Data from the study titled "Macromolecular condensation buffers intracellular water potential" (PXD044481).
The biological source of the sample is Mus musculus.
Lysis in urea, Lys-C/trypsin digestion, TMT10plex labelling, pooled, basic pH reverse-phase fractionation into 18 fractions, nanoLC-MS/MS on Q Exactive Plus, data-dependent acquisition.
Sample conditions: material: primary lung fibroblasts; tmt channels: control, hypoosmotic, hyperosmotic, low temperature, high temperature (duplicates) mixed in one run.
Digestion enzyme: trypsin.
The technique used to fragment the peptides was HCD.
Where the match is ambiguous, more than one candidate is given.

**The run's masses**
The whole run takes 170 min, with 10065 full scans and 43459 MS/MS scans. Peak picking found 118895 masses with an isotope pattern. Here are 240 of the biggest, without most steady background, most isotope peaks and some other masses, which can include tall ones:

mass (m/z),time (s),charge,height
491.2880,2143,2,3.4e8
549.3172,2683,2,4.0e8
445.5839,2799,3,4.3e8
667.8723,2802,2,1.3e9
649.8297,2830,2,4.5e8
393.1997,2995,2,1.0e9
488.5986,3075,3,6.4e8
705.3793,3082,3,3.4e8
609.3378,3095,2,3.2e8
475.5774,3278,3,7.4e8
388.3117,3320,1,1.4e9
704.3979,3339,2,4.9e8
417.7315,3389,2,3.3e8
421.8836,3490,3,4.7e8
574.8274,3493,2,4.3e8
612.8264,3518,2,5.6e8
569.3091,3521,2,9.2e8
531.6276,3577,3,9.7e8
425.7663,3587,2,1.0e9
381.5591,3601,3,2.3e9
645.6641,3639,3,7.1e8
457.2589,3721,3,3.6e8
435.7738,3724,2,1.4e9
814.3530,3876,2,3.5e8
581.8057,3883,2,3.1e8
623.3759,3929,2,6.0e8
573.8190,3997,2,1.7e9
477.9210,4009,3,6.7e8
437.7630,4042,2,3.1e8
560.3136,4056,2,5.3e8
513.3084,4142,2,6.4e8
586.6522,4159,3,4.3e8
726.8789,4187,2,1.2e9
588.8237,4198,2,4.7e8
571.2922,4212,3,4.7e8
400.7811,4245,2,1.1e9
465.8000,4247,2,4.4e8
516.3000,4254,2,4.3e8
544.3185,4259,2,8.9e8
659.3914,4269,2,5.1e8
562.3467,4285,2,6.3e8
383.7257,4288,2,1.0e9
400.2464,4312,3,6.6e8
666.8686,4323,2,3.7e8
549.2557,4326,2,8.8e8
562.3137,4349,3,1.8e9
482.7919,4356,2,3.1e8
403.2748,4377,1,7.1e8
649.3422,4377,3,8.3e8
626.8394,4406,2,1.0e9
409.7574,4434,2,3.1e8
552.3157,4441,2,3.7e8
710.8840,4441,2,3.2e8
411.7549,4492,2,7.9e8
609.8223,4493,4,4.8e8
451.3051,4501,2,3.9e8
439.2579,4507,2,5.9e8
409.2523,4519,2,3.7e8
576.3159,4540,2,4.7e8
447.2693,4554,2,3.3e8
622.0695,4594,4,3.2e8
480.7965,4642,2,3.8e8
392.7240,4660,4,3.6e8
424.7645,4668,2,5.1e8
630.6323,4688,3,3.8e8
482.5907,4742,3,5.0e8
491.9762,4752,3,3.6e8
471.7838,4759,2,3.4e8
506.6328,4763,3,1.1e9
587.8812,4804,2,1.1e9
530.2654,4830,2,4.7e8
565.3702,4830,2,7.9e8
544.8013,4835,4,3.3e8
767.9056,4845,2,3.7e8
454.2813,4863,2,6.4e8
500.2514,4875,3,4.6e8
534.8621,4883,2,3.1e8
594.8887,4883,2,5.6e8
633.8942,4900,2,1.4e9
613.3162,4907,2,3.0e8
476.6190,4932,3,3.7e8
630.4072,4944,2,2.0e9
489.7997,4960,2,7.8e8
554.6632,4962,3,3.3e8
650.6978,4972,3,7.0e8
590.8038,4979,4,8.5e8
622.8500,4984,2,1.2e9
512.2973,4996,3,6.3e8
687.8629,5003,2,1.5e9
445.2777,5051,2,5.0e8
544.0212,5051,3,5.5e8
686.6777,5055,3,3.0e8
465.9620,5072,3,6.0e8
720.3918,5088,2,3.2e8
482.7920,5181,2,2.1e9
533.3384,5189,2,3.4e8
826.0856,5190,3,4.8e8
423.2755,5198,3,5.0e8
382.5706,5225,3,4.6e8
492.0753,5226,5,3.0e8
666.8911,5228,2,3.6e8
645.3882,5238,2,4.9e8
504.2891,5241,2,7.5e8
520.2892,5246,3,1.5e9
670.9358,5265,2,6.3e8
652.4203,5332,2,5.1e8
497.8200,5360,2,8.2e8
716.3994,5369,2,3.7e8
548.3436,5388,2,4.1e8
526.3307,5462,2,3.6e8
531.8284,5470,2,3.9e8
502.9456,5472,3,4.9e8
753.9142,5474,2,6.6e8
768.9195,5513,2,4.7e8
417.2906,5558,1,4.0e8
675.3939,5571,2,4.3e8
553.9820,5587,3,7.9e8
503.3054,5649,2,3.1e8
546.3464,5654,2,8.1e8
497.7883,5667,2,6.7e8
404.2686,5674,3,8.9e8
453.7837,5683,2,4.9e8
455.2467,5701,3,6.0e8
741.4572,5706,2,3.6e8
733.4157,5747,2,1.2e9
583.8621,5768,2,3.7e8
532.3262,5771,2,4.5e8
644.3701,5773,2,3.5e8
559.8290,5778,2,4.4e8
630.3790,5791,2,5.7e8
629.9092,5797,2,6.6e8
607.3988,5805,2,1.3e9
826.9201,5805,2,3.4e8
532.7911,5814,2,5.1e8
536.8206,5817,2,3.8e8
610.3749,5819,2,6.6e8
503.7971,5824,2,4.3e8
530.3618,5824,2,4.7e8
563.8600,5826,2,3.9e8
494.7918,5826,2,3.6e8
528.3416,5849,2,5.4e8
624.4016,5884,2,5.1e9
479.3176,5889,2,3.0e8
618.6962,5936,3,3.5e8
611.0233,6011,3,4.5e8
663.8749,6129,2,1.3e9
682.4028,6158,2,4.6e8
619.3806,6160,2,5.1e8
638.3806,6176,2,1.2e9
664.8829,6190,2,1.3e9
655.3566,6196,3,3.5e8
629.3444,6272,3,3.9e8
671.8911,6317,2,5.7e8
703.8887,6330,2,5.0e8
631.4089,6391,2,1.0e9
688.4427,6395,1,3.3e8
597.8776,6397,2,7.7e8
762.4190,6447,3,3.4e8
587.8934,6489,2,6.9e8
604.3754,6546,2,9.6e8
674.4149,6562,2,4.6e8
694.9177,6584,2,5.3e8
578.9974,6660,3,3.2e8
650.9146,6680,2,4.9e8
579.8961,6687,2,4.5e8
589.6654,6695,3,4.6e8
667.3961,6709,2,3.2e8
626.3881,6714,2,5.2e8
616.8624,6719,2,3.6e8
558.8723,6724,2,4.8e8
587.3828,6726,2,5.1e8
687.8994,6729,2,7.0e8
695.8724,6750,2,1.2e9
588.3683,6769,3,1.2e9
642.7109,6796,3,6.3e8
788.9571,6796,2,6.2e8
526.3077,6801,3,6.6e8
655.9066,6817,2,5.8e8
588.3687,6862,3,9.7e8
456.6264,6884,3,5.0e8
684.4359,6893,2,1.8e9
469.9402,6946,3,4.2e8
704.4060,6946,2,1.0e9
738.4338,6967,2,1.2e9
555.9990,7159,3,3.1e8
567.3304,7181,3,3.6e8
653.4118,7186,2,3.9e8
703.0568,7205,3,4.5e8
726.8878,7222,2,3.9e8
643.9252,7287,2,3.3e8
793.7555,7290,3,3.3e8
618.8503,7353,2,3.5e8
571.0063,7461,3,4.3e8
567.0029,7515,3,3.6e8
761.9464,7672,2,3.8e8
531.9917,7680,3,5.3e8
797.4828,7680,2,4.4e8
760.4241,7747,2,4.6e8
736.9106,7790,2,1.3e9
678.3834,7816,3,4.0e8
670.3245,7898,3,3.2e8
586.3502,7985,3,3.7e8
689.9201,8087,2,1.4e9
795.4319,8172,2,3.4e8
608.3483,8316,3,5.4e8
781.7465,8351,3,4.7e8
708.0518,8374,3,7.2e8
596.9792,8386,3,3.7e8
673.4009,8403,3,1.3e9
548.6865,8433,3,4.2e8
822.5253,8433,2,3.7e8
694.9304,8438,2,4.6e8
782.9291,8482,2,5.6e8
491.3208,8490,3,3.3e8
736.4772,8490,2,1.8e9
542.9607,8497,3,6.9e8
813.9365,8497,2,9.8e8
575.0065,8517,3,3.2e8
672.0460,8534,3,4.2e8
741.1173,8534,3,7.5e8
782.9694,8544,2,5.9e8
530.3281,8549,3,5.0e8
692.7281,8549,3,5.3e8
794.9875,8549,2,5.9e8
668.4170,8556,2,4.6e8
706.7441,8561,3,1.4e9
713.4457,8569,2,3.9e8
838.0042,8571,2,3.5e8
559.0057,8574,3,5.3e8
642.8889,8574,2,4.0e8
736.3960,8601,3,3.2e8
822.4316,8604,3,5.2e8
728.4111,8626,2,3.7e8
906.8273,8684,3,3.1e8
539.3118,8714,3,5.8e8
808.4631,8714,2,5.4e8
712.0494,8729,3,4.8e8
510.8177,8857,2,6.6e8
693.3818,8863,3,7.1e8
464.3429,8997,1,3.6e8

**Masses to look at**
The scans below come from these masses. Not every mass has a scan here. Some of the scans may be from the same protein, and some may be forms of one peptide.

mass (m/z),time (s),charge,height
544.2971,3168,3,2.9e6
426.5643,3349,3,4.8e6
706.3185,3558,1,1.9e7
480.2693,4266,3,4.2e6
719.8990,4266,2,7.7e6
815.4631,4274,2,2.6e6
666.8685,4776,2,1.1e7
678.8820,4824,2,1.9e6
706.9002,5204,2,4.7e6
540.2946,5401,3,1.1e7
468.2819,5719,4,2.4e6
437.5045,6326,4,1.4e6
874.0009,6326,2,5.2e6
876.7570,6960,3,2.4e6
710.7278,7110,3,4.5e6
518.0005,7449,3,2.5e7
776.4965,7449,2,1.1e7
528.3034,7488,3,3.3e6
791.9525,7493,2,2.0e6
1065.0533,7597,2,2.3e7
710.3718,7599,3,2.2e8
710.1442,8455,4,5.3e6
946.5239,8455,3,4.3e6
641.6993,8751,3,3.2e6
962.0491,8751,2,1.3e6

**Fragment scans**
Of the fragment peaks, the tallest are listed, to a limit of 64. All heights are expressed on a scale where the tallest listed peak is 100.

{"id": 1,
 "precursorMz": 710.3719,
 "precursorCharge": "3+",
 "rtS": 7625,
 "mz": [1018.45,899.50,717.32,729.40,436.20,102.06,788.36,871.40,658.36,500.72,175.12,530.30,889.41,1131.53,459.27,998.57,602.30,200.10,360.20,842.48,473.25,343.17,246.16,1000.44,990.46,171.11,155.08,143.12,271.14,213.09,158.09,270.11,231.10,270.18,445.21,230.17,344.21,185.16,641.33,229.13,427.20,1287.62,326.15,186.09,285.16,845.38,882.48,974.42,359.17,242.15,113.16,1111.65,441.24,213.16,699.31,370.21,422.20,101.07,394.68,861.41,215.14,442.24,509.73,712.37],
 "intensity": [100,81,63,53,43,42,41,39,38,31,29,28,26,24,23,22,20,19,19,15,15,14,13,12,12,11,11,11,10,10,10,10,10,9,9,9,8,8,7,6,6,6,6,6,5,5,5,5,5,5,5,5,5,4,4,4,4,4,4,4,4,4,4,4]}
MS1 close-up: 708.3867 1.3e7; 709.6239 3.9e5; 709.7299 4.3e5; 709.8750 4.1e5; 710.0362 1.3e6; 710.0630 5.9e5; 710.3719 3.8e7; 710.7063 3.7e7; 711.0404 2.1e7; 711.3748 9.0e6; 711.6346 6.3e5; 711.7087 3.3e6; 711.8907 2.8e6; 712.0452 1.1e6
Assignment: (tmt)-NEEDATELVGLAQAVNAR
Match probability: 0.99
From: Ubiquitin-like modifier-activating enzyme 1 (Uba1, Q02053)
Fragment ions: 101.07 imm. Q; 102.06 imm. E; 143.12 internal-GL-CO; 158.09 y1-NH3; 171.11 internal-GL; 175.12 y1; 185.16 internal-LV-CO; 186.09 internal-NA; 200.10 internal-AQ; 213.09 internal-TE-H2O; 213.16 internal-LV; 229.13 y2-NH3; 230.17 cleaved tag; 231.10 internal-TE; 242.15 internal-GLA; 246.16 y2; 270.18 internal-LVG; 271.14 internal-AQA; 285.16 internal-AVN; 343.17 y3-NH3; 344.21 b1; 360.20 y3; 370.21 internal-GLAQ; 442.24 y4-NH3; 459.27 y4; 473.25 b2; 530.30 y5; 602.30 b3; 641.33 y6-NH3; 658.36 y6; 699.31 b4-H2O; 712.37 y7-NH3; 717.32 b4; 729.40 y7; 788.36 b5; 842.48 y8; 861.41 a6; 871.40 b6-H2O; 882.48 y9-NH3; 889.41 b6; 899.50 y9; 990.46 a7; 998.57 y10; 1000.44 b7-H2O; 1018.45 b7; 1111.65 y11; 1131.53 b8; 1287.62 b10

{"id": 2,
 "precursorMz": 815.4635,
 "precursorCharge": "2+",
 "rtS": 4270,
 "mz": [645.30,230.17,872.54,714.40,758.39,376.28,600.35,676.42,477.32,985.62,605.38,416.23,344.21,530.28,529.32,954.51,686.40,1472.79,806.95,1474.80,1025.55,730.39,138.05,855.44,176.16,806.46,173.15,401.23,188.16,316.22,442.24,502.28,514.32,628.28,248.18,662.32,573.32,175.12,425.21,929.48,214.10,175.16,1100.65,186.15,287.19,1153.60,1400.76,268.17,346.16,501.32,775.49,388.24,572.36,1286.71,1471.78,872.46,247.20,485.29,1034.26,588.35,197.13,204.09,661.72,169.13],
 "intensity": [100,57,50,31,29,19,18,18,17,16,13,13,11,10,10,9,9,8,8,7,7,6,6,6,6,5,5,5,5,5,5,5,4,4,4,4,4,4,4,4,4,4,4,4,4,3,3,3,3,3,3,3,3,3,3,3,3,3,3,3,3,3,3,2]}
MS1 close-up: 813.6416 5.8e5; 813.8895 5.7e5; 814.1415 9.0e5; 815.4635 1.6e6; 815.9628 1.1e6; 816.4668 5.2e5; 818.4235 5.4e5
Assignment: (tmt)-NGEDIPVAQTK(tmt)
Match probability: 0.99
From: Receptor-type tyrosine-protein phosphatase kappa (Ptprk, P35822)
Fragment ions: 169.13 internal-PV-CO; 197.13 internal-PV; 230.17 cleaved tag; 268.17 internal-PVA; 316.22 a1; 344.21 b1; 376.28 y1; 401.23 b2; 477.32 y2; 502.28 a3; 530.28 b3; 588.35 y3-NH3; 605.38 y3; 628.28 b4-NH3; 645.30 b4; 676.42 y4; 730.39 a5; 758.39 b5; 775.49 y5; 806.46 parent-H2O++; 806.95 parent-NH3++; 855.44 b6; 872.54 y6; 954.51 b7; 985.62 y7; 1025.55 b8; 1100.65 y8; 1153.60 b9; 1286.71 y10

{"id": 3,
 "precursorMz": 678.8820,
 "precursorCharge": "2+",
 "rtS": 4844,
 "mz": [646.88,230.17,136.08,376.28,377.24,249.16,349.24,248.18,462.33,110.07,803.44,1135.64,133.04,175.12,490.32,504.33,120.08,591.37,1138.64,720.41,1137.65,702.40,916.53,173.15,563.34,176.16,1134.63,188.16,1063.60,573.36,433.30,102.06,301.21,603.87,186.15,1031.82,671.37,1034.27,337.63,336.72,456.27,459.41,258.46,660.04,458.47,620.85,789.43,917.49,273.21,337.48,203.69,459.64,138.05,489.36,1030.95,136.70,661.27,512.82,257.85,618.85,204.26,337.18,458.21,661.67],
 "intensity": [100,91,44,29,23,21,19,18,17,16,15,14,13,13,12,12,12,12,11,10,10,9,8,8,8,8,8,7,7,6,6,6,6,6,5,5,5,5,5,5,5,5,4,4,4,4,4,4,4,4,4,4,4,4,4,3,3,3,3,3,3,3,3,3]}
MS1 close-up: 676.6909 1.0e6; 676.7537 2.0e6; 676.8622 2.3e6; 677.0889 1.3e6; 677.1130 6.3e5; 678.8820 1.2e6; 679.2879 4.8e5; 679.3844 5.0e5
Assignment: (tmt)-FIM(ox)ESGAK(tmt)
Match probability: 0.90
From: Small ribosomal subunit protein uS3 (Rps3, P62908)
Fragment ions: 102.06 imm. E; 120.08 imm. F; 230.17 cleaved tag; 349.24 a1; 376.28 y1; 377.24 b1; 462.33 a2; 490.32 b2; 504.33 y3; 573.36 y4-H2O; 591.37 y4; 646.88 parent-CH4SO++; 702.40 y5-H2O; 720.41 y5; 789.43 b5-CH4SO; 803.44 y6-CH4SO; 916.53 y7-CH4SO; 917.49 b7-CH4SO

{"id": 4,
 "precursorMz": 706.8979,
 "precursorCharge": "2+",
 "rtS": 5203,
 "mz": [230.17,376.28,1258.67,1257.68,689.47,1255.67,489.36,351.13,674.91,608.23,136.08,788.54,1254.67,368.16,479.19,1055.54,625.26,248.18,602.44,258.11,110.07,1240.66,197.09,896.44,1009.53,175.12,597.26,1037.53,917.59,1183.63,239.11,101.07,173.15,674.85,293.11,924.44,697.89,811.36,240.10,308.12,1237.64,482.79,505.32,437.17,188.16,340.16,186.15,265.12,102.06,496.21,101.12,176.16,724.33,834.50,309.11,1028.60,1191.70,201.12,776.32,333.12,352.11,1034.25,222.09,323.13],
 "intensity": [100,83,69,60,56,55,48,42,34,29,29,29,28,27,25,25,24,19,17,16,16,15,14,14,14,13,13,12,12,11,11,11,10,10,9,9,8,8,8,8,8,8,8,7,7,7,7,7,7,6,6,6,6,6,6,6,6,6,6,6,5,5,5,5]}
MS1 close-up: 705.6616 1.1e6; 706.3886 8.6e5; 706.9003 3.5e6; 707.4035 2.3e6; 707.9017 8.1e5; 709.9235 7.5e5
Assignment: (tmt)-DTM(ox)MSLLK(tmt)
Match probability: 0.50
Alternatives: (tmt)-DTMM(ox)SLLK(tmt) (prob. 0.45)
From: Lysophosphatidic acid receptor 1 (Lpar1, P61793)
Fragment ions, taking the likeliest candidate: 230.17 cleaved tag; 376.28 y1; 489.36 y2; 602.44 y3; 689.47 y4; 697.89 parent-H2O++; 724.33 b4; 811.36 b5; 896.44 a6; 924.44 b6; 1009.53 a7; 1037.53 b7

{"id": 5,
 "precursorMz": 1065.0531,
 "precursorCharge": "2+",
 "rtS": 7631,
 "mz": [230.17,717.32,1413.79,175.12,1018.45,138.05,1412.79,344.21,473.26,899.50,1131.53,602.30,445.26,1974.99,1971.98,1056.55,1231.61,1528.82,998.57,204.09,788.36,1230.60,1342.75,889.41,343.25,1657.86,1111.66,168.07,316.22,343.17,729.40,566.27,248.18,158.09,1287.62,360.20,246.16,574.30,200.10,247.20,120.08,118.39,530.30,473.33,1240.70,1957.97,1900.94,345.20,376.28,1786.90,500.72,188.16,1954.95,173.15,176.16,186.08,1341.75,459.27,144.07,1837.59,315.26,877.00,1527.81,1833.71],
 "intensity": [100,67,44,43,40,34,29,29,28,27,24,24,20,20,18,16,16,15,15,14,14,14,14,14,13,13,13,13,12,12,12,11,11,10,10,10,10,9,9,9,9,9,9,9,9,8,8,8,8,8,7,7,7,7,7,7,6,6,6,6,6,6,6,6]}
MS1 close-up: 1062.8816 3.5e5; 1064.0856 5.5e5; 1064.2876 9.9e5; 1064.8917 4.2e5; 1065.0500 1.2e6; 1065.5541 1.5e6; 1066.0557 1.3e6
The same neutral mass as scan 1, in a different charge state and at about the same time. Recurring here: scan 1's y2, y3, y4, y5, y7, y9, y10 and y11.
Assignment: (tmt)-NEEDATELVGLAQAVNAR
Match probability: 0.99
From: Ubiquitin-like modifier-activating enzyme 1 (Uba1, Q02053)
Fragment ions: 158.09 y1-NH3; 175.12 y1; 200.10 internal-AQ; 230.17 cleaved tag; 246.16 y2; 316.22 a1; 343.17 y3-NH3; 344.21 b1; 360.20 y3; 445.26 a2; 459.27 y4; 473.26 b2; 530.30 y5; 574.30 a3; 602.30 b3; 717.32 b4; 729.40 y7; 788.36 b5; 889.41 b6; 899.50 y9; 998.57 y10; 1018.45 b7; 1056.55 parent-NH3++; 1111.66 y11; 1131.53 b8; 1230.60 b9; 1231.61 b9 M+1; 1240.70 y12; 1287.62 b10; 1341.75 y13; 1412.79 y14; 1413.79 y14 M+1; 1527.81 y15

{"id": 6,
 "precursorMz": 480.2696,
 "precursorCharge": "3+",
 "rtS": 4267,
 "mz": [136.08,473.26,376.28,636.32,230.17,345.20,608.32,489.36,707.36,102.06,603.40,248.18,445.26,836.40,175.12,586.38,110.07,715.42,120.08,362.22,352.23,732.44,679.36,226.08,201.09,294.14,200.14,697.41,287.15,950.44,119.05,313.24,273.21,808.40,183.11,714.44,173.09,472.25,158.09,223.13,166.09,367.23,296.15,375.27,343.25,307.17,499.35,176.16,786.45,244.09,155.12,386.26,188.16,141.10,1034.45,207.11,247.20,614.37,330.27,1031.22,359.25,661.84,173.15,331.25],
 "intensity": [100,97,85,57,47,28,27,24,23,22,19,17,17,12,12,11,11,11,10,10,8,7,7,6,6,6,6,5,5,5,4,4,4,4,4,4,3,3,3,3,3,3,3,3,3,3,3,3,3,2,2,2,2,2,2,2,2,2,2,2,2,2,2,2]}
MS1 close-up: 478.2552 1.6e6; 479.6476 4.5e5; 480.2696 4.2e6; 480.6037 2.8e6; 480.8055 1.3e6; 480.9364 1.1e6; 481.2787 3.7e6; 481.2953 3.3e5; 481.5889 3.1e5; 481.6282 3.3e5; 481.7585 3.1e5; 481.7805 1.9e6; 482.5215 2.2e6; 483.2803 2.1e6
Assignment: (tmt)-DQYAENLK(tmt)
Match probability: 0.99
From: Golgin subfamily A member 2 (Golga2, Q921M4)
Fragment ions: 102.06 imm. E; 136.08 imm. Y; 173.09 internal-AE-CO; 201.09 internal-AE; 226.08 internal-EN-H2O; 230.17 cleaved tag; 244.09 internal-EN; 345.20 b1; 359.25 y1-NH3; 376.28 y1; 445.26 a2; 473.26 b2; 489.36 y2; 586.38 y3-NH3; 603.40 y3; 608.32 a3; 636.32 b3; 679.36 a4; 707.36 b4; 714.44 y4-H2O; 715.42 y4-NH3; 732.44 y4; 786.45 y5-NH3; 808.40 a5; 836.40 b5; 950.44 b6

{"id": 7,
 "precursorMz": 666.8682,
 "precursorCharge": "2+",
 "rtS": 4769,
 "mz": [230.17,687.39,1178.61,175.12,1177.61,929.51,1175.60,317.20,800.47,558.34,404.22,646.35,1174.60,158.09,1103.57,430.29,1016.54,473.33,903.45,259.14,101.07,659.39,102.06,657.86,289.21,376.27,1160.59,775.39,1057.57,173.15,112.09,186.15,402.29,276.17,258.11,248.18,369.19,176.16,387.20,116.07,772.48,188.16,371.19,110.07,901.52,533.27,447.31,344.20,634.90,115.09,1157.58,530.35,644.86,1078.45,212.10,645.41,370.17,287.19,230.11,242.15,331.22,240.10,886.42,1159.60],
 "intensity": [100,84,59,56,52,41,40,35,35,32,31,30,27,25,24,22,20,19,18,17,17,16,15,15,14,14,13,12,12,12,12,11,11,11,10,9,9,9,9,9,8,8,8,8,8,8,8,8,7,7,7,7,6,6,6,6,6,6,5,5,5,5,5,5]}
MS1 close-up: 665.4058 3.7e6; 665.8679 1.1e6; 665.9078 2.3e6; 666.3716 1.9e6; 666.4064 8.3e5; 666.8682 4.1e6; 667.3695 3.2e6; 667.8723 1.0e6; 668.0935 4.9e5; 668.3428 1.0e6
Assignment: (tmt)-SLQELEQTR
Match probability: 0.99
From: Required for excision 1-B domain-containing protein (Rex1bd, Q9CYZ6)
Fragment ions: 101.07 imm. Q; 102.06 imm. E; 112.09 imm. R-NH3; 158.09 y1-NH3; 175.12 y1; 212.10 internal-QT-H2O; 230.11 internal-QT; 230.17 cleaved tag; 240.10 internal-QE-H2O; 242.15 internal-LQ; 258.11 internal-QE; 259.14 y2-NH3; 276.17 y2; 289.21 a1; 317.20 b1; 371.19 internal-LQE; 387.20 y3-NH3; 402.29 a2; 404.22 y3; 430.29 b2; 530.35 a3; 533.27 y4; 558.34 b3; 646.35 y5; 657.86 parent-H2O++; 659.39 a4; 687.39 b4; 772.48 a5; 775.39 y6; 800.47 b5; 886.42 y7-NH3; 901.52 a6; 903.45 y7; 929.51 b6; 1016.54 y8; 1057.57 b7

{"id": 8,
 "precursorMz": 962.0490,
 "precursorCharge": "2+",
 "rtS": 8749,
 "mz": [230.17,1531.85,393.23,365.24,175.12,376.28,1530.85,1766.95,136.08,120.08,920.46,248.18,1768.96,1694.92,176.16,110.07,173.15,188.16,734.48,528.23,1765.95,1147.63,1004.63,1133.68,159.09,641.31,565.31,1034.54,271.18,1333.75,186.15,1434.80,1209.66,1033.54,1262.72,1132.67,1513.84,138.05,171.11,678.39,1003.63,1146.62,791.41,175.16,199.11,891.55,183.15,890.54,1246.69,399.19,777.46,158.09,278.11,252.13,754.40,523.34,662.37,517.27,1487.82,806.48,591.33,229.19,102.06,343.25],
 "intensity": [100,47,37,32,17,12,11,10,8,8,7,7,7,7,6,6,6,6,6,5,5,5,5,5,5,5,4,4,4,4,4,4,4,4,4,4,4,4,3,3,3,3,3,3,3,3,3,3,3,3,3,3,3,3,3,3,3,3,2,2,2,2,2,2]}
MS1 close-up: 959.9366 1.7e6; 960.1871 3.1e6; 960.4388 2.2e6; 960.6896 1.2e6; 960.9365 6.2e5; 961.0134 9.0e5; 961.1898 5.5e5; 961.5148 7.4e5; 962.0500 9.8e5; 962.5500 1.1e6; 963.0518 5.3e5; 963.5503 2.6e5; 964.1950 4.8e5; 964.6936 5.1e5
Assignment: (tmt)-YPTAEEILVLGGYLR
Match probability: 0.90
From: Phostensin (Ppp1r18, Q8BQ30)
Fragment ions: 102.06 imm. E; 136.08 imm. Y; 158.09 y1-NH3; 175.12 y1; 230.17 cleaved tag; 271.18 y2-NH3; 278.11 internal-GGY; 365.24 a1; 393.23 b1; 399.19 internal-PTAE; 528.23 internal-PTAEE; 565.31 y5; 591.33 b3; 641.31 internal-PTAEEI; 662.37 b4; 678.39 y6; 777.46 y7; 791.41 b5; 890.54 y8; 891.55 y8 M+1; 920.46 b6; 1003.63 y9; 1033.54 b7; 1034.54 b7 M+1; 1132.67 y10; 1133.68 y10 M+1; 1146.62 b8; 1530.85 y14

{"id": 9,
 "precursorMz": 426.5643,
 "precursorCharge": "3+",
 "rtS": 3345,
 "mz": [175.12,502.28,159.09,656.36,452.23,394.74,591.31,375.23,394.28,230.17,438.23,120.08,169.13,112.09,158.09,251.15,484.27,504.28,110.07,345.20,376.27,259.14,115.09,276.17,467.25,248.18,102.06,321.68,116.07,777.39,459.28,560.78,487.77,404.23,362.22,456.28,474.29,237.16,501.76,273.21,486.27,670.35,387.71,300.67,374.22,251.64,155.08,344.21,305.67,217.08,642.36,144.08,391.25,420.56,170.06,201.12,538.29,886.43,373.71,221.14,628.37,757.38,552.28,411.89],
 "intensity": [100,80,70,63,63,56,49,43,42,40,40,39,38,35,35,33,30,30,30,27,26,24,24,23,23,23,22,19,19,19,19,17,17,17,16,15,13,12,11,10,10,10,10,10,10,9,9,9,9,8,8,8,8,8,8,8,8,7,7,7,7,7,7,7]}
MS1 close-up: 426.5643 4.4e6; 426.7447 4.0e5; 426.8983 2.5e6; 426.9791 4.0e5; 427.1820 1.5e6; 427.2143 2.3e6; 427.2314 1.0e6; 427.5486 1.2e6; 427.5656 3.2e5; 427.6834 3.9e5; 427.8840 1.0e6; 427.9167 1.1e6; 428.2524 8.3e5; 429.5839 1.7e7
Assignment: (tmt)-DRWSEVTR
Match probability: 0.99
From: Kinesin family member 13B (Kif13b, A0A286YCV9)
Fragment ions: 102.06 imm. E; 112.09 imm. R-NH3; 158.09 y1-NH3; 159.09 imm. W; 175.12 y1; 201.12 internal-VT; 217.08 internal-SE; 230.17 cleaved tag; 251.15 b2++; 259.14 y2-NH3; 276.17 y2; 345.20 b1; 375.23 y3; 387.71 b4++; 420.56 parent-H2O+++; 452.23 b5++; 467.25 y7++; 484.27 b2-NH3; 486.27 y4-H2O; 501.76 b6++; 504.28 y4; 552.28 b7++; 591.31 y5; 670.35 b3-NH3; 757.38 b4-NH3; 777.39 y6; 886.43 b5-NH3

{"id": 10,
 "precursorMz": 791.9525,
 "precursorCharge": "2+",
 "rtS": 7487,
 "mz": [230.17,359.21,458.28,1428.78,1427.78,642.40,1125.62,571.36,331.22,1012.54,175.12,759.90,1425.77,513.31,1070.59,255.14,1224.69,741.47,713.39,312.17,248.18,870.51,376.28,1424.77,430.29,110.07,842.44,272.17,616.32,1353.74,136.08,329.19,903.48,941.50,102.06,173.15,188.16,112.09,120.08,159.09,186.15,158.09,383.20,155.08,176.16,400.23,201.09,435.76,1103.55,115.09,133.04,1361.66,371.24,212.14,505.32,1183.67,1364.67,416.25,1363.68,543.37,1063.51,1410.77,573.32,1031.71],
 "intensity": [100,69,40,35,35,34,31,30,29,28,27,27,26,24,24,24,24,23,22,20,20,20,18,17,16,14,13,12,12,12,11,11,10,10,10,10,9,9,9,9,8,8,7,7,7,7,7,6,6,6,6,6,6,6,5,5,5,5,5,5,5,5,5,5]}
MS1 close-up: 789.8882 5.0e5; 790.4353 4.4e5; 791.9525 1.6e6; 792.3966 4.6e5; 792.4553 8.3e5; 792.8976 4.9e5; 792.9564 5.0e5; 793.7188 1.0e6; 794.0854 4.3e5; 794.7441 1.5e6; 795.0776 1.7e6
Assignment: (tmt)-EVLAVEAELAGPR
Match probability: 0.99
From: Required for excision 1-B domain-containing protein (Rex1bd, Q9CYZ6)
Fragment ions: 102.06 imm. E; 112.09 imm. R-NH3; 155.08 internal-GP; 158.09 y1-NH3; 175.12 y1; 201.09 internal-EA; 230.17 cleaved tag; 255.14 y2-NH3; 272.17 y2; 312.17 y3-NH3; 329.19 y3; 331.22 a1; 359.21 b1; 383.20 y4-NH3; 400.23 y4; 430.29 a2; 458.28 b2; 513.31 y5; 543.37 a3; 571.36 b3; 642.40 b4; 713.39 y7; 741.47 b5; 842.44 y8; 870.51 b6; 941.50 y9; 1012.54 y10; 1070.59 b8; 1125.62 y11; 1183.67 b9; 1224.69 y12

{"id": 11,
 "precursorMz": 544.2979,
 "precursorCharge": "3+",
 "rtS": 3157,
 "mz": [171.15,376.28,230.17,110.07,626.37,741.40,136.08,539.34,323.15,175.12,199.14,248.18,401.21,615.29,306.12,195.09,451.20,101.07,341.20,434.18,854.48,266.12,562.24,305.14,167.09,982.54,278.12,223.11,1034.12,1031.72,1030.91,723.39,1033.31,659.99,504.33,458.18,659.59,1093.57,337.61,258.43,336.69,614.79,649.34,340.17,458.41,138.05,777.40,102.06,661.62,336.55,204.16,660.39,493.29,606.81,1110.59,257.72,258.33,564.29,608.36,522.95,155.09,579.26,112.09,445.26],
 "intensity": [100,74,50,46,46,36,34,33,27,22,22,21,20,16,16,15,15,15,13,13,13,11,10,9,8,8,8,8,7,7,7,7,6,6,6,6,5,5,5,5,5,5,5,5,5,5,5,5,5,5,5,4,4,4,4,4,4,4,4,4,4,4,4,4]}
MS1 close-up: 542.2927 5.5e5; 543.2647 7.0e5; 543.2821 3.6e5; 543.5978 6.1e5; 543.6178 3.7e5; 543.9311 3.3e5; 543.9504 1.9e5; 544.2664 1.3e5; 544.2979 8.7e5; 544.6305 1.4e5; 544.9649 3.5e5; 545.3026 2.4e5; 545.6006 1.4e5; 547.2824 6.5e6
Assignment: VVQGHQQLDSYK(tmt)
Match probability: 0.99
From: Ubiquitin-like modifier-activating enzyme 1 (Uba1, Q02053)
Fragment ions: 101.07 imm. Q; 110.07 imm. H; 136.08 imm. Y; 167.09 internal-GH-CO; 171.15 a2; 195.09 internal-GH; 199.14 b2; 230.17 cleaved tag; 266.12 internal-HQ; 323.15 internal-QGH; 376.28 y1; 451.20 internal-QGHQ; 539.34 y2; 608.36 y3-H2O; 626.37 y3; 649.34 b6; 723.39 y4-H2O; 741.40 y4; 777.40 b7; 854.48 y5; 982.54 y6; 1093.57 y7-NH3; 1110.59 y7

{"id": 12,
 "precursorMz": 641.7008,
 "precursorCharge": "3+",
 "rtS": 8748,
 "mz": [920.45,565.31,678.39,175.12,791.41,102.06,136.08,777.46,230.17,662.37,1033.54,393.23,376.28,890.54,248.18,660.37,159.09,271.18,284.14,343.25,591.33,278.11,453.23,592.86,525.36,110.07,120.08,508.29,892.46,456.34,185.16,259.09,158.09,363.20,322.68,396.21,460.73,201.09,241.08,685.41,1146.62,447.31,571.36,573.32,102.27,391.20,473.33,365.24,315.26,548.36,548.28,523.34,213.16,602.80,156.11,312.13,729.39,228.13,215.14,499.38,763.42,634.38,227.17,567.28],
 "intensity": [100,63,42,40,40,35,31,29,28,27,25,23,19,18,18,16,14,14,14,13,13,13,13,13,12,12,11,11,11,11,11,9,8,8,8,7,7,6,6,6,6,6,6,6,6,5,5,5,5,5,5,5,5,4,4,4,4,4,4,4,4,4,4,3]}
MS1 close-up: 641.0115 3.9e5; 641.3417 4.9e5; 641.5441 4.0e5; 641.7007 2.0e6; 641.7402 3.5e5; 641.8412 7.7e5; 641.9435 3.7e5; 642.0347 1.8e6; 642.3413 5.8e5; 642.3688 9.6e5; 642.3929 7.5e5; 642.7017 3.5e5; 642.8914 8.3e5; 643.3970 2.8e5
The same neutral mass as scan 8, in a different charge state and at about the same time. Shared peaks include scan 8's b6, b7, b8, y1, y5, y6, y7 and y8.
Assignment: (tmt)-YPTAEEILVLGGYLR
Match probability: 0.90
From: Phostensin (Ppp1r18, Q8BQ30)
Fragment ions: 102.06 imm. E; 136.08 imm. Y; 158.09 y1-NH3; 175.12 y1; 185.16 internal-LV-CO; 201.09 internal-AE; 213.16 internal-LV; 227.17 internal-IL; 228.13 internal-LGG; 230.17 cleaved tag; 241.08 internal-EE-H2O; 259.09 internal-EE; 271.18 y2-NH3; 278.11 internal-GGY; 365.24 a1; 391.20 internal-LGGY; 393.23 b1; 508.29 y4; 548.28 y5-NH3; 565.31 y5; 573.32 b3-H2O; 591.33 b3; 634.38 a4; 662.37 b4; 678.39 y6; 763.42 a5; 777.46 y7; 791.41 b5; 890.54 y8; 892.46 a6; 920.45 b6; 1033.54 b7; 1146.62 b8

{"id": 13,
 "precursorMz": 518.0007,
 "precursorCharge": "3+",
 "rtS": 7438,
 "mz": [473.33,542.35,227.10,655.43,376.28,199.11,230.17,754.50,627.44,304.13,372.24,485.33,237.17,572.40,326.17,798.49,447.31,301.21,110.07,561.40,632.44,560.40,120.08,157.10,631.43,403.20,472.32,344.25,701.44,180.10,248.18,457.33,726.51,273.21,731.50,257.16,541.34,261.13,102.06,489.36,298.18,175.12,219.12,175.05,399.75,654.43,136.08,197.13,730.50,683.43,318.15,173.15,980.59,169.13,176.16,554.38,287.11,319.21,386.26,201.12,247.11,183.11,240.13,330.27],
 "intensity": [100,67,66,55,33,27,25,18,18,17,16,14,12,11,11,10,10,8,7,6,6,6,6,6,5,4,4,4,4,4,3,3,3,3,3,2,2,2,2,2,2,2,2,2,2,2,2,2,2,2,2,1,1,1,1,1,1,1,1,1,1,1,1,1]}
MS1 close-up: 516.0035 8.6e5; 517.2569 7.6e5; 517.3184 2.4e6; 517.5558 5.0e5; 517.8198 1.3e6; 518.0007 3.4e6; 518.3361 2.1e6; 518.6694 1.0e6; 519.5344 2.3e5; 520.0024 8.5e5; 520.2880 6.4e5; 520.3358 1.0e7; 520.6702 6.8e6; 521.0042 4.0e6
Assignment: (tmt)-AAIGLVPEVPK(tmt)
Match probability: 0.99
From: VPS35 endosomal protein-sorting factor-like (Vps35l, Q8BWQ6)
Fragment ions: 102.06 imm. E; 169.13 internal-VP-CO; 197.13 internal-VP; 199.11 internal-PE-CO; 227.10 internal-PE; 230.17 cleaved tag; 237.17 y2++; 273.21 a1; 301.21 b1; 326.17 internal-VPE; 344.25 a2; 372.24 b2; 376.28 y1; 399.75 y5++; 457.33 a3; 473.33 y2; 485.33 b3; 542.35 b4; 554.38 y3-H2O; 572.40 y3; 627.44 a5; 655.43 b5; 683.43 y4-H2O; 701.44 y4; 726.51 a6; 754.50 b6; 798.49 y5; 980.59 b8

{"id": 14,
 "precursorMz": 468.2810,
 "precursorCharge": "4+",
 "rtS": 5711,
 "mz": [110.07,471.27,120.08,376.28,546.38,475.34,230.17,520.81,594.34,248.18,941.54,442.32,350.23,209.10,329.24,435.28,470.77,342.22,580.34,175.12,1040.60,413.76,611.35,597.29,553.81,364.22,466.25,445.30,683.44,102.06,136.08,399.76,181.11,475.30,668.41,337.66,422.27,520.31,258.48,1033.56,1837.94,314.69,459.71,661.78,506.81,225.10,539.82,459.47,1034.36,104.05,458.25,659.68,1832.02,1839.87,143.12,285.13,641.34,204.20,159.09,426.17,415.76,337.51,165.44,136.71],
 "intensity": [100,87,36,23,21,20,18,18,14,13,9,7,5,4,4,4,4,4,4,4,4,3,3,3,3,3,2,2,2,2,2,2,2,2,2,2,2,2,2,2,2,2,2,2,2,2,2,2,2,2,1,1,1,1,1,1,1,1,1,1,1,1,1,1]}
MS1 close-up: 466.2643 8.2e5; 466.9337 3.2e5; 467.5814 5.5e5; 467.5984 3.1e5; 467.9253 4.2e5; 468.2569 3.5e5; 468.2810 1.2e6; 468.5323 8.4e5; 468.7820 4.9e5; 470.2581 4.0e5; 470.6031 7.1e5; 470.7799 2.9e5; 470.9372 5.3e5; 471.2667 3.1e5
Assignment: (tmt)-RQNVVDVFHAVK(tmt)
Match probability: 0.99
From: Receptor-type tyrosine-protein phosphatase kappa (Ptprk, P35822)
Fragment ions: 110.07 imm. H; 120.08 imm. F; 181.11 internal-HA-CO; 209.10 internal-HA; 230.17 cleaved tag; 285.13 internal-FH; 314.69 b3++; 342.22 y4++; 364.22 b4++; 376.28 y1; 413.76 b5++; 415.76 y5++; 471.27 b6++; 475.34 y2; 520.81 b7++; 546.38 y3; 594.34 b8++; 611.35 b3-NH3; 683.44 y4; 941.54 b6; 1040.60 b7

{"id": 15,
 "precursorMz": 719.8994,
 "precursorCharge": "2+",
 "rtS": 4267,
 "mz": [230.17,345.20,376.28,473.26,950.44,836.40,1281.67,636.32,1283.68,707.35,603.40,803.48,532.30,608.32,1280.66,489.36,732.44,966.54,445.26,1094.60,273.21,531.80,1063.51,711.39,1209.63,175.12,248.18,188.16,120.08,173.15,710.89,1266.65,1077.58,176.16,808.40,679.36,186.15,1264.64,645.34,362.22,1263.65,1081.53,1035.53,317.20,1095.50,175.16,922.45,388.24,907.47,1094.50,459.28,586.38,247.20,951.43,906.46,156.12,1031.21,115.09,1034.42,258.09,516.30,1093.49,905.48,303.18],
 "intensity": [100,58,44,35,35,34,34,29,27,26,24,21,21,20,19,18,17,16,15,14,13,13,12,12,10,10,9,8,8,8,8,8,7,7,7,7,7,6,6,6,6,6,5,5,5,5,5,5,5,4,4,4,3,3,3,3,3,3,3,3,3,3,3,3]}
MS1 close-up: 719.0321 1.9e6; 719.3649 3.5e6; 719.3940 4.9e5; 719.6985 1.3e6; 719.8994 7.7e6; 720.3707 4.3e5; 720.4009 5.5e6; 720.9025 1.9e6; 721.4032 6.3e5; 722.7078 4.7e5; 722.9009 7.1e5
The same neutral mass as scan 6, in a different charge state and at about the same time. The peaks in common include that scan's b3, b4, b5, b6, y1, y2, y3 and y4.
Assignment: (tmt)-DQYAENLK(tmt)
Match probability: 0.99
From: Golgin subfamily A member 2 (Golga2, Q921M4)
Fragment ions: 230.17 cleaved tag; 317.20 a1; 345.20 b1; 376.28 y1; 445.26 a2; 473.26 b2; 489.36 y2; 586.38 y3-NH3; 603.40 y3; 608.32 a3; 636.32 b3; 679.36 a4; 707.35 b4; 710.89 parent-H2O++; 711.39 parent-NH3++; 732.44 y4; 803.48 y5; 808.40 a5; 836.40 b5; 922.45 a6; 950.44 b6; 966.54 y6; 1077.58 y7-NH3; 1094.60 y7
Probable co-eluting peptide: (tmt)-SAAGEFADDPC(cam)SSVK(tmt)R, charge 3, m/z 719.03; its peaks: 175.12 y1; 388.24 b2; 459.28 b3; 516.30 b4; 645.34 b5; 1093.49 b9

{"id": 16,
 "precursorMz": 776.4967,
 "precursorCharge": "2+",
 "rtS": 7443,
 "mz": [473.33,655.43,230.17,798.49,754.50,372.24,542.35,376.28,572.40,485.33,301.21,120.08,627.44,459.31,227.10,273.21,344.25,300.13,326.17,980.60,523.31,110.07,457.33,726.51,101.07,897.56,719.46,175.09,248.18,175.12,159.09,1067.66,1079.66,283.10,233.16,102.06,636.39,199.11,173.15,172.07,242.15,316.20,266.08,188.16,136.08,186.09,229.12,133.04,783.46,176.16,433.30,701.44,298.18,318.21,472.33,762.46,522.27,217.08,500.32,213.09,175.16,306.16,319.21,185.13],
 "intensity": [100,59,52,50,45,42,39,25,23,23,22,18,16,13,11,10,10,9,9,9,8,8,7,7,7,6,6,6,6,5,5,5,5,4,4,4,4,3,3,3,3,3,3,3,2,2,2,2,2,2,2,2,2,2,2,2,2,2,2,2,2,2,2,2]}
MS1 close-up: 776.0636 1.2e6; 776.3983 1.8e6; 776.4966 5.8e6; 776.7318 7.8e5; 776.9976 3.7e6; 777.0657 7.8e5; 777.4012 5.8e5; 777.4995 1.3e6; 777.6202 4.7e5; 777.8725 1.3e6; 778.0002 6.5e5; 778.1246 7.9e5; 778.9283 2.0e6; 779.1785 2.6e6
The same neutral mass as scan 13, at another charge and at about the same time. The peaks in common include scan 13's b5, b6, b8, y1, y2, y3, y4 and y5.
Assignment: (tmt)-AAIGLVPEVPK(tmt)
Match probability: 0.99
From: VPS35 endosomal protein-sorting factor-like (Vps35l, Q8BWQ6)
Fragment ions: 102.06 imm. E; 185.13 internal-AI; 199.11 internal-PE-CO; 227.10 internal-PE; 229.12 internal-EV; 230.17 cleaved tag; 242.15 internal-AIG; 273.21 a1; 301.21 b1; 326.17 internal-VPE; 344.25 a2; 372.24 b2; 376.28 y1; 457.33 a3; 473.33 y2; 485.33 b3; 542.35 b4; 572.40 y3; 627.44 a5; 655.43 b5; 701.44 y4; 726.51 a6; 754.50 b6; 798.49 y5; 897.56 y6; 980.60 b8; 1067.66 y8; 1079.66 b9

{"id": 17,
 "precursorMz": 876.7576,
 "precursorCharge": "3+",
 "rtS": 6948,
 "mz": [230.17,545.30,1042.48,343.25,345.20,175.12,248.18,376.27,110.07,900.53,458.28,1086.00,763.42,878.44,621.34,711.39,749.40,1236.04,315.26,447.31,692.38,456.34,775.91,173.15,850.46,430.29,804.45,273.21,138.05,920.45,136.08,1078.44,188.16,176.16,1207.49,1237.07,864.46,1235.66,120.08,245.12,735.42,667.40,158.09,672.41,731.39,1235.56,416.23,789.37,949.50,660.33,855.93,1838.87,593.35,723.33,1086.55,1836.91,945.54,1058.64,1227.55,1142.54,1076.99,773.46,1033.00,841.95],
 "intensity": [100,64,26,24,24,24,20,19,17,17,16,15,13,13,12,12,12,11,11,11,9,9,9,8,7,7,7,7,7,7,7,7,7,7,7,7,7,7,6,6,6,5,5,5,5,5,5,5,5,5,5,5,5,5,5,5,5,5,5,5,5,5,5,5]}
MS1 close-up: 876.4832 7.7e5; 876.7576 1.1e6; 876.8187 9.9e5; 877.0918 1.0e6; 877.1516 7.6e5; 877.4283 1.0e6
Assignment: (tmt)-DLYQEWK(tmt)EC(cam)EEDSPVSR
Match probability: 0.99
From: Kinesin family member 13B (Kif13b, A0A286YCV9)
Fragment ions: 136.08 imm. Y; 158.09 y1-NH3; 175.12 y1; 230.17 cleaved tag; 245.12 y2-NH3; 345.20 b1; 430.29 a2; 458.28 b2; 545.30 y5; 593.35 a3; 621.34 b3; 660.33 y6; 711.39 b7++; 731.39 b4-H2O; 749.40 b4; 775.91 b8++; 789.37 y7; 855.93 b9++; 878.44 b5; 920.45 b10++; 1042.48 b12++; 1076.99 b13-H2O++; 1078.44 y9; 1086.00 b13++; 1142.54 y16++; 1207.49 y10

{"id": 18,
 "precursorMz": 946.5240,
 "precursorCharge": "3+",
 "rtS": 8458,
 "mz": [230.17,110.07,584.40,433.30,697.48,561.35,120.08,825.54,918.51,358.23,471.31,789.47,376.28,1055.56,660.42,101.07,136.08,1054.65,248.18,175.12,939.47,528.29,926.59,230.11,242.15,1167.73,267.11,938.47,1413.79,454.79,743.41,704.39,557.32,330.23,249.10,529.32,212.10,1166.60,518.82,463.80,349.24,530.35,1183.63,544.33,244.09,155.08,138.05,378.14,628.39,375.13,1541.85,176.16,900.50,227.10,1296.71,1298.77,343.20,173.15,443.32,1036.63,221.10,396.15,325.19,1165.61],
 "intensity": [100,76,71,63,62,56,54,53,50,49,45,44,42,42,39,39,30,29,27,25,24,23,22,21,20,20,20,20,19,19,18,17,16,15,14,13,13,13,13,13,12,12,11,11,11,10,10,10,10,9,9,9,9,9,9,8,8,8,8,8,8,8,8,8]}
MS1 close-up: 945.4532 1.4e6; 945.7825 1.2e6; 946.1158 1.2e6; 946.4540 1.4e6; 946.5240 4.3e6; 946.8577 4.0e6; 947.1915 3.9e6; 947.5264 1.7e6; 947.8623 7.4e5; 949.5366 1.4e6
Assignment: (tmt)-QLLLQTQLMDQLQHEEVQGK(tmt)
Match probability: 0.99
From: Golgin subfamily A member 2 (Golga2, Q921M4)
Fragment ions: 101.07 imm. Q; 110.07 imm. H; 212.10 internal-QT-H2O; 230.11 internal-QT; 230.17 cleaved tag; 242.15 internal-LQ; 244.09 internal-DQ; 249.10 internal-HE-H2O; 267.11 internal-HE; 325.19 internal-LQT-H2O; 330.23 a1; 343.20 internal-LQT; 358.23 b1; 375.13 internal-MDQ; 376.28 y1; 378.14 internal-HEE-H2O; 396.15 internal-HEE; 433.30 y2; 443.32 a2; 471.31 b2; 528.29 y7++; 544.33 y3-NH3; 561.35 y3; 584.40 b3; 660.42 y4; 697.48 b4; 789.47 y5; 825.54 b5; 900.50 y6-H2O; 918.51 y6; 926.59 b6; 1036.63 b7-H2O; 1054.65 b7; 1055.56 y7; 1165.61 y8-H2O; 1166.60 y8-NH3; 1167.73 b8; 1183.63 y8; 1296.71 y9; 1298.77 b9; 1413.79 b10; 1541.85 b11

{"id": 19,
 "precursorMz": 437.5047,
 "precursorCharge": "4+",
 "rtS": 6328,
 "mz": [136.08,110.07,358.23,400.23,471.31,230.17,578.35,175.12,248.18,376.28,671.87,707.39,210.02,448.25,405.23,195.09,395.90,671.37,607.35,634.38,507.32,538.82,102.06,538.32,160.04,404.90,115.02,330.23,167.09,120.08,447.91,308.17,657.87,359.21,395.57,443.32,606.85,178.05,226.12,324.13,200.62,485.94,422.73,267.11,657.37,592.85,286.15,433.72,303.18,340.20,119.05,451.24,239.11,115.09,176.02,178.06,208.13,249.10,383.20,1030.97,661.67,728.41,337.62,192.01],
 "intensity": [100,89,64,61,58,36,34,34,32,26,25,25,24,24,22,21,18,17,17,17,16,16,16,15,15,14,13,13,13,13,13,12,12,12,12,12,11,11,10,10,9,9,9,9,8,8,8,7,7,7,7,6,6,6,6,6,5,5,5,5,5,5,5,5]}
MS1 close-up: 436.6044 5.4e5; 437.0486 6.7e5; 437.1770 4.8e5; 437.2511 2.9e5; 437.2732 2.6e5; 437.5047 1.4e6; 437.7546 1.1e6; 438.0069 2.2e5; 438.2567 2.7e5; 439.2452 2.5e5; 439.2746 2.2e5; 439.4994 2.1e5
Assignment: (tmt)-QLYVLGHEAMK(tmt)
Match probability: 0.99
From: Ubiquitin-like modifier-activating enzyme 1 (Uba1, Q02053) (or a close relative)
Fragment ions: 102.06 imm. E; 110.07 imm. H; 136.08 imm. Y; 167.09 internal-GH-CO; 195.09 internal-GH; 230.17 cleaved tag; 239.11 internal-HE-CO; 249.10 internal-HE-H2O; 267.11 internal-HE; 308.17 internal-LGH; 324.13 internal-GHE; 330.23 a1; 358.23 b1; 376.28 y1; 422.73 y5++; 443.32 a2; 451.24 y6++; 471.31 b2; 507.32 y2; 578.35 y3; 634.38 b3; 707.39 y4

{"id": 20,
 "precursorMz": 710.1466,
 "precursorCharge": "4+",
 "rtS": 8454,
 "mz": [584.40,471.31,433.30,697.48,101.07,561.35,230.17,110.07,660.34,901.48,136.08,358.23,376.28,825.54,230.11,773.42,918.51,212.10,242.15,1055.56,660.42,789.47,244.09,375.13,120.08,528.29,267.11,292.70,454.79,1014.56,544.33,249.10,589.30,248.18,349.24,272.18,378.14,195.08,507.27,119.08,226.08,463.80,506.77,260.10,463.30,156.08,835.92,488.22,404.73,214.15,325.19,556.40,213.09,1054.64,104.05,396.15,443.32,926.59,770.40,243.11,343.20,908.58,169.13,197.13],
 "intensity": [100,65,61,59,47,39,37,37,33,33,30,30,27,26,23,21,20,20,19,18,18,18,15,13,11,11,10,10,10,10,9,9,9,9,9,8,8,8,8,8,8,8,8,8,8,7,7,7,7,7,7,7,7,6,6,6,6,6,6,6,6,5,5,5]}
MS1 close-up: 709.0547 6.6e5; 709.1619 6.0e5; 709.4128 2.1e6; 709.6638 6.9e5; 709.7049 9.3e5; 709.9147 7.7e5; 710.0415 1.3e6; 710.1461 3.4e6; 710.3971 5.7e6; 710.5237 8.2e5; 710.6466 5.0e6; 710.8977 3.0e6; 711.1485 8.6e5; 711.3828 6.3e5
Same neutral mass as scan 18, at another charge and at about the same time. Shared peaks include that scan's y1, y2, y3, y4, y5, y6, y7 and y7++.
Assignment: (tmt)-QLLLQTQLMDQLQHEEVQGK(tmt)
Match probability: 0.99
From: Golgin subfamily A member 2 (Golga2, Q921M4)
Fragment ions: 101.07 imm. Q; 104.05 imm. M; 110.07 imm. H; 212.10 internal-QT-H2O; 214.15 internal-LQ-CO; 230.11 internal-QT; 230.17 cleaved tag; 242.15 internal-LQ; 244.09 internal-DQ; 249.10 internal-HE-H2O; 267.11 internal-HE; 325.19 internal-LQT-H2O; 343.20 internal-LQT; 358.23 b1; 375.13 internal-MDQ; 376.28 y1; 378.14 internal-HEE-H2O; 396.15 internal-HEE; 433.30 y2; 443.32 a2; 471.31 b2; 488.22 internal-QLMD; 528.29 y7++; 544.33 y3-NH3; 556.40 a3; 561.35 y3; 584.40 b3; 660.42 y4; 697.48 b4; 770.40 y11++; 789.47 y5; 825.54 b5; 835.92 y12++; 901.48 y6-NH3; 908.58 b6-H2O; 918.51 y6; 926.59 b6; 1054.64 b7; 1055.56 y7

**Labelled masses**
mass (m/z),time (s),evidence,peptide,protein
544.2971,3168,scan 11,VVQGHQQLDSYK(tmt),Uba1
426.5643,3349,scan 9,(tmt)-DRWSEVTR,Kif13b
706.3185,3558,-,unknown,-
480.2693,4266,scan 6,(tmt)-DQYAENLK(tmt),Golga2
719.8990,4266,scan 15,(tmt)-DQYAENLK(tmt),Golga2
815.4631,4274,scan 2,(tmt)-NGEDIPVAQTK(tmt),Ptprk
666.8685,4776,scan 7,(tmt)-SLQELEQTR,Rex1bd
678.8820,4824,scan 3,(tmt)-FIM(ox)ESGAK(tmt),Rps3
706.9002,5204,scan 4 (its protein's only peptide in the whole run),(tmt)-DTM(ox)MSLLK(tmt) (site uncertain),Lpar1 (rests on one peptide)
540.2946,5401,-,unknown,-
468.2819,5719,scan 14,(tmt)-RQNVVDVFHAVK(tmt),Ptprk
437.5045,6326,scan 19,(tmt)-QLYVLGHEAMK(tmt),Uba1 (or a close relative)
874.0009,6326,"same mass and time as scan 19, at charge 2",(tmt)-QLYVLGHEAMK(tmt),Uba1 (or a close relative)
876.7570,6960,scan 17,(tmt)-DLYQEWK(tmt)EC(cam)EEDSPVSR,Kif13b
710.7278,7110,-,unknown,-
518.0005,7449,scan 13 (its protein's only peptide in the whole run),(tmt)-AAIGLVPEVPK(tmt),Vps35l (rests on one peptide)
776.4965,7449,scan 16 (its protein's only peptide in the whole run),(tmt)-AAIGLVPEVPK(tmt),Vps35l (rests on one peptide)
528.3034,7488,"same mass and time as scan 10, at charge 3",(tmt)-EVLAVEAELAGPR,Rex1bd
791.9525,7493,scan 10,(tmt)-EVLAVEAELAGPR,Rex1bd
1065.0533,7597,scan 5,(tmt)-NEEDATELVGLAQAVNAR,Uba1
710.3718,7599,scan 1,(tmt)-NEEDATELVGLAQAVNAR,Uba1
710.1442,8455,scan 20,(tmt)-QLLLQTQLMDQLQHEEVQGK(tmt),Golga2
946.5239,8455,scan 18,(tmt)-QLLLQTQLMDQLQHEEVQGK(tmt),Golga2
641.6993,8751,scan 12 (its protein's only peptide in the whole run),(tmt)-YPTAEEILVLGGYLR,Ppp1r18 (rests on one peptide)
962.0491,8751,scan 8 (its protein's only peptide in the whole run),(tmt)-YPTAEEILVLGGYLR,Ppp1r18 (rests on one peptide)

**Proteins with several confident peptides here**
- Scans 1, 5, 11 and 19: 3 peptides of Ubiquitin-like modifier-activating enzyme 1 (Uba1, Q02053). These scans cover residues 58-68, 351-368 and 912-923 of its 1058 residues. 1 of the peptides could also come from a close relative.
- Scans 2 and 14: 2 peptides of Receptor-type tyrosine-protein phosphatase kappa (Ptprk, P35822). These scans cover residues 233-243 and 1416-1427 of its 1457 residues.
- Scans 6, 15, 18 and 20: 2 peptides of Golgin subfamily A member 2 (Golga2, Q921M4). These scans cover residues 394-401 and 646-665 of its 999 residues.
- Scans 7 and 10: 2 peptides of Required for excision 1-B domain-containing protein (Rex1bd, Q9CYZ6). These scans cover residues 86-98 and 109-117 of its 169 residues.
- Scans 9 and 17: 2 peptides of Kinesin family member 13B (Kif13b, A0A286YCV9). These scans cover residues 765-781 and 980-987 of its 1847 residues.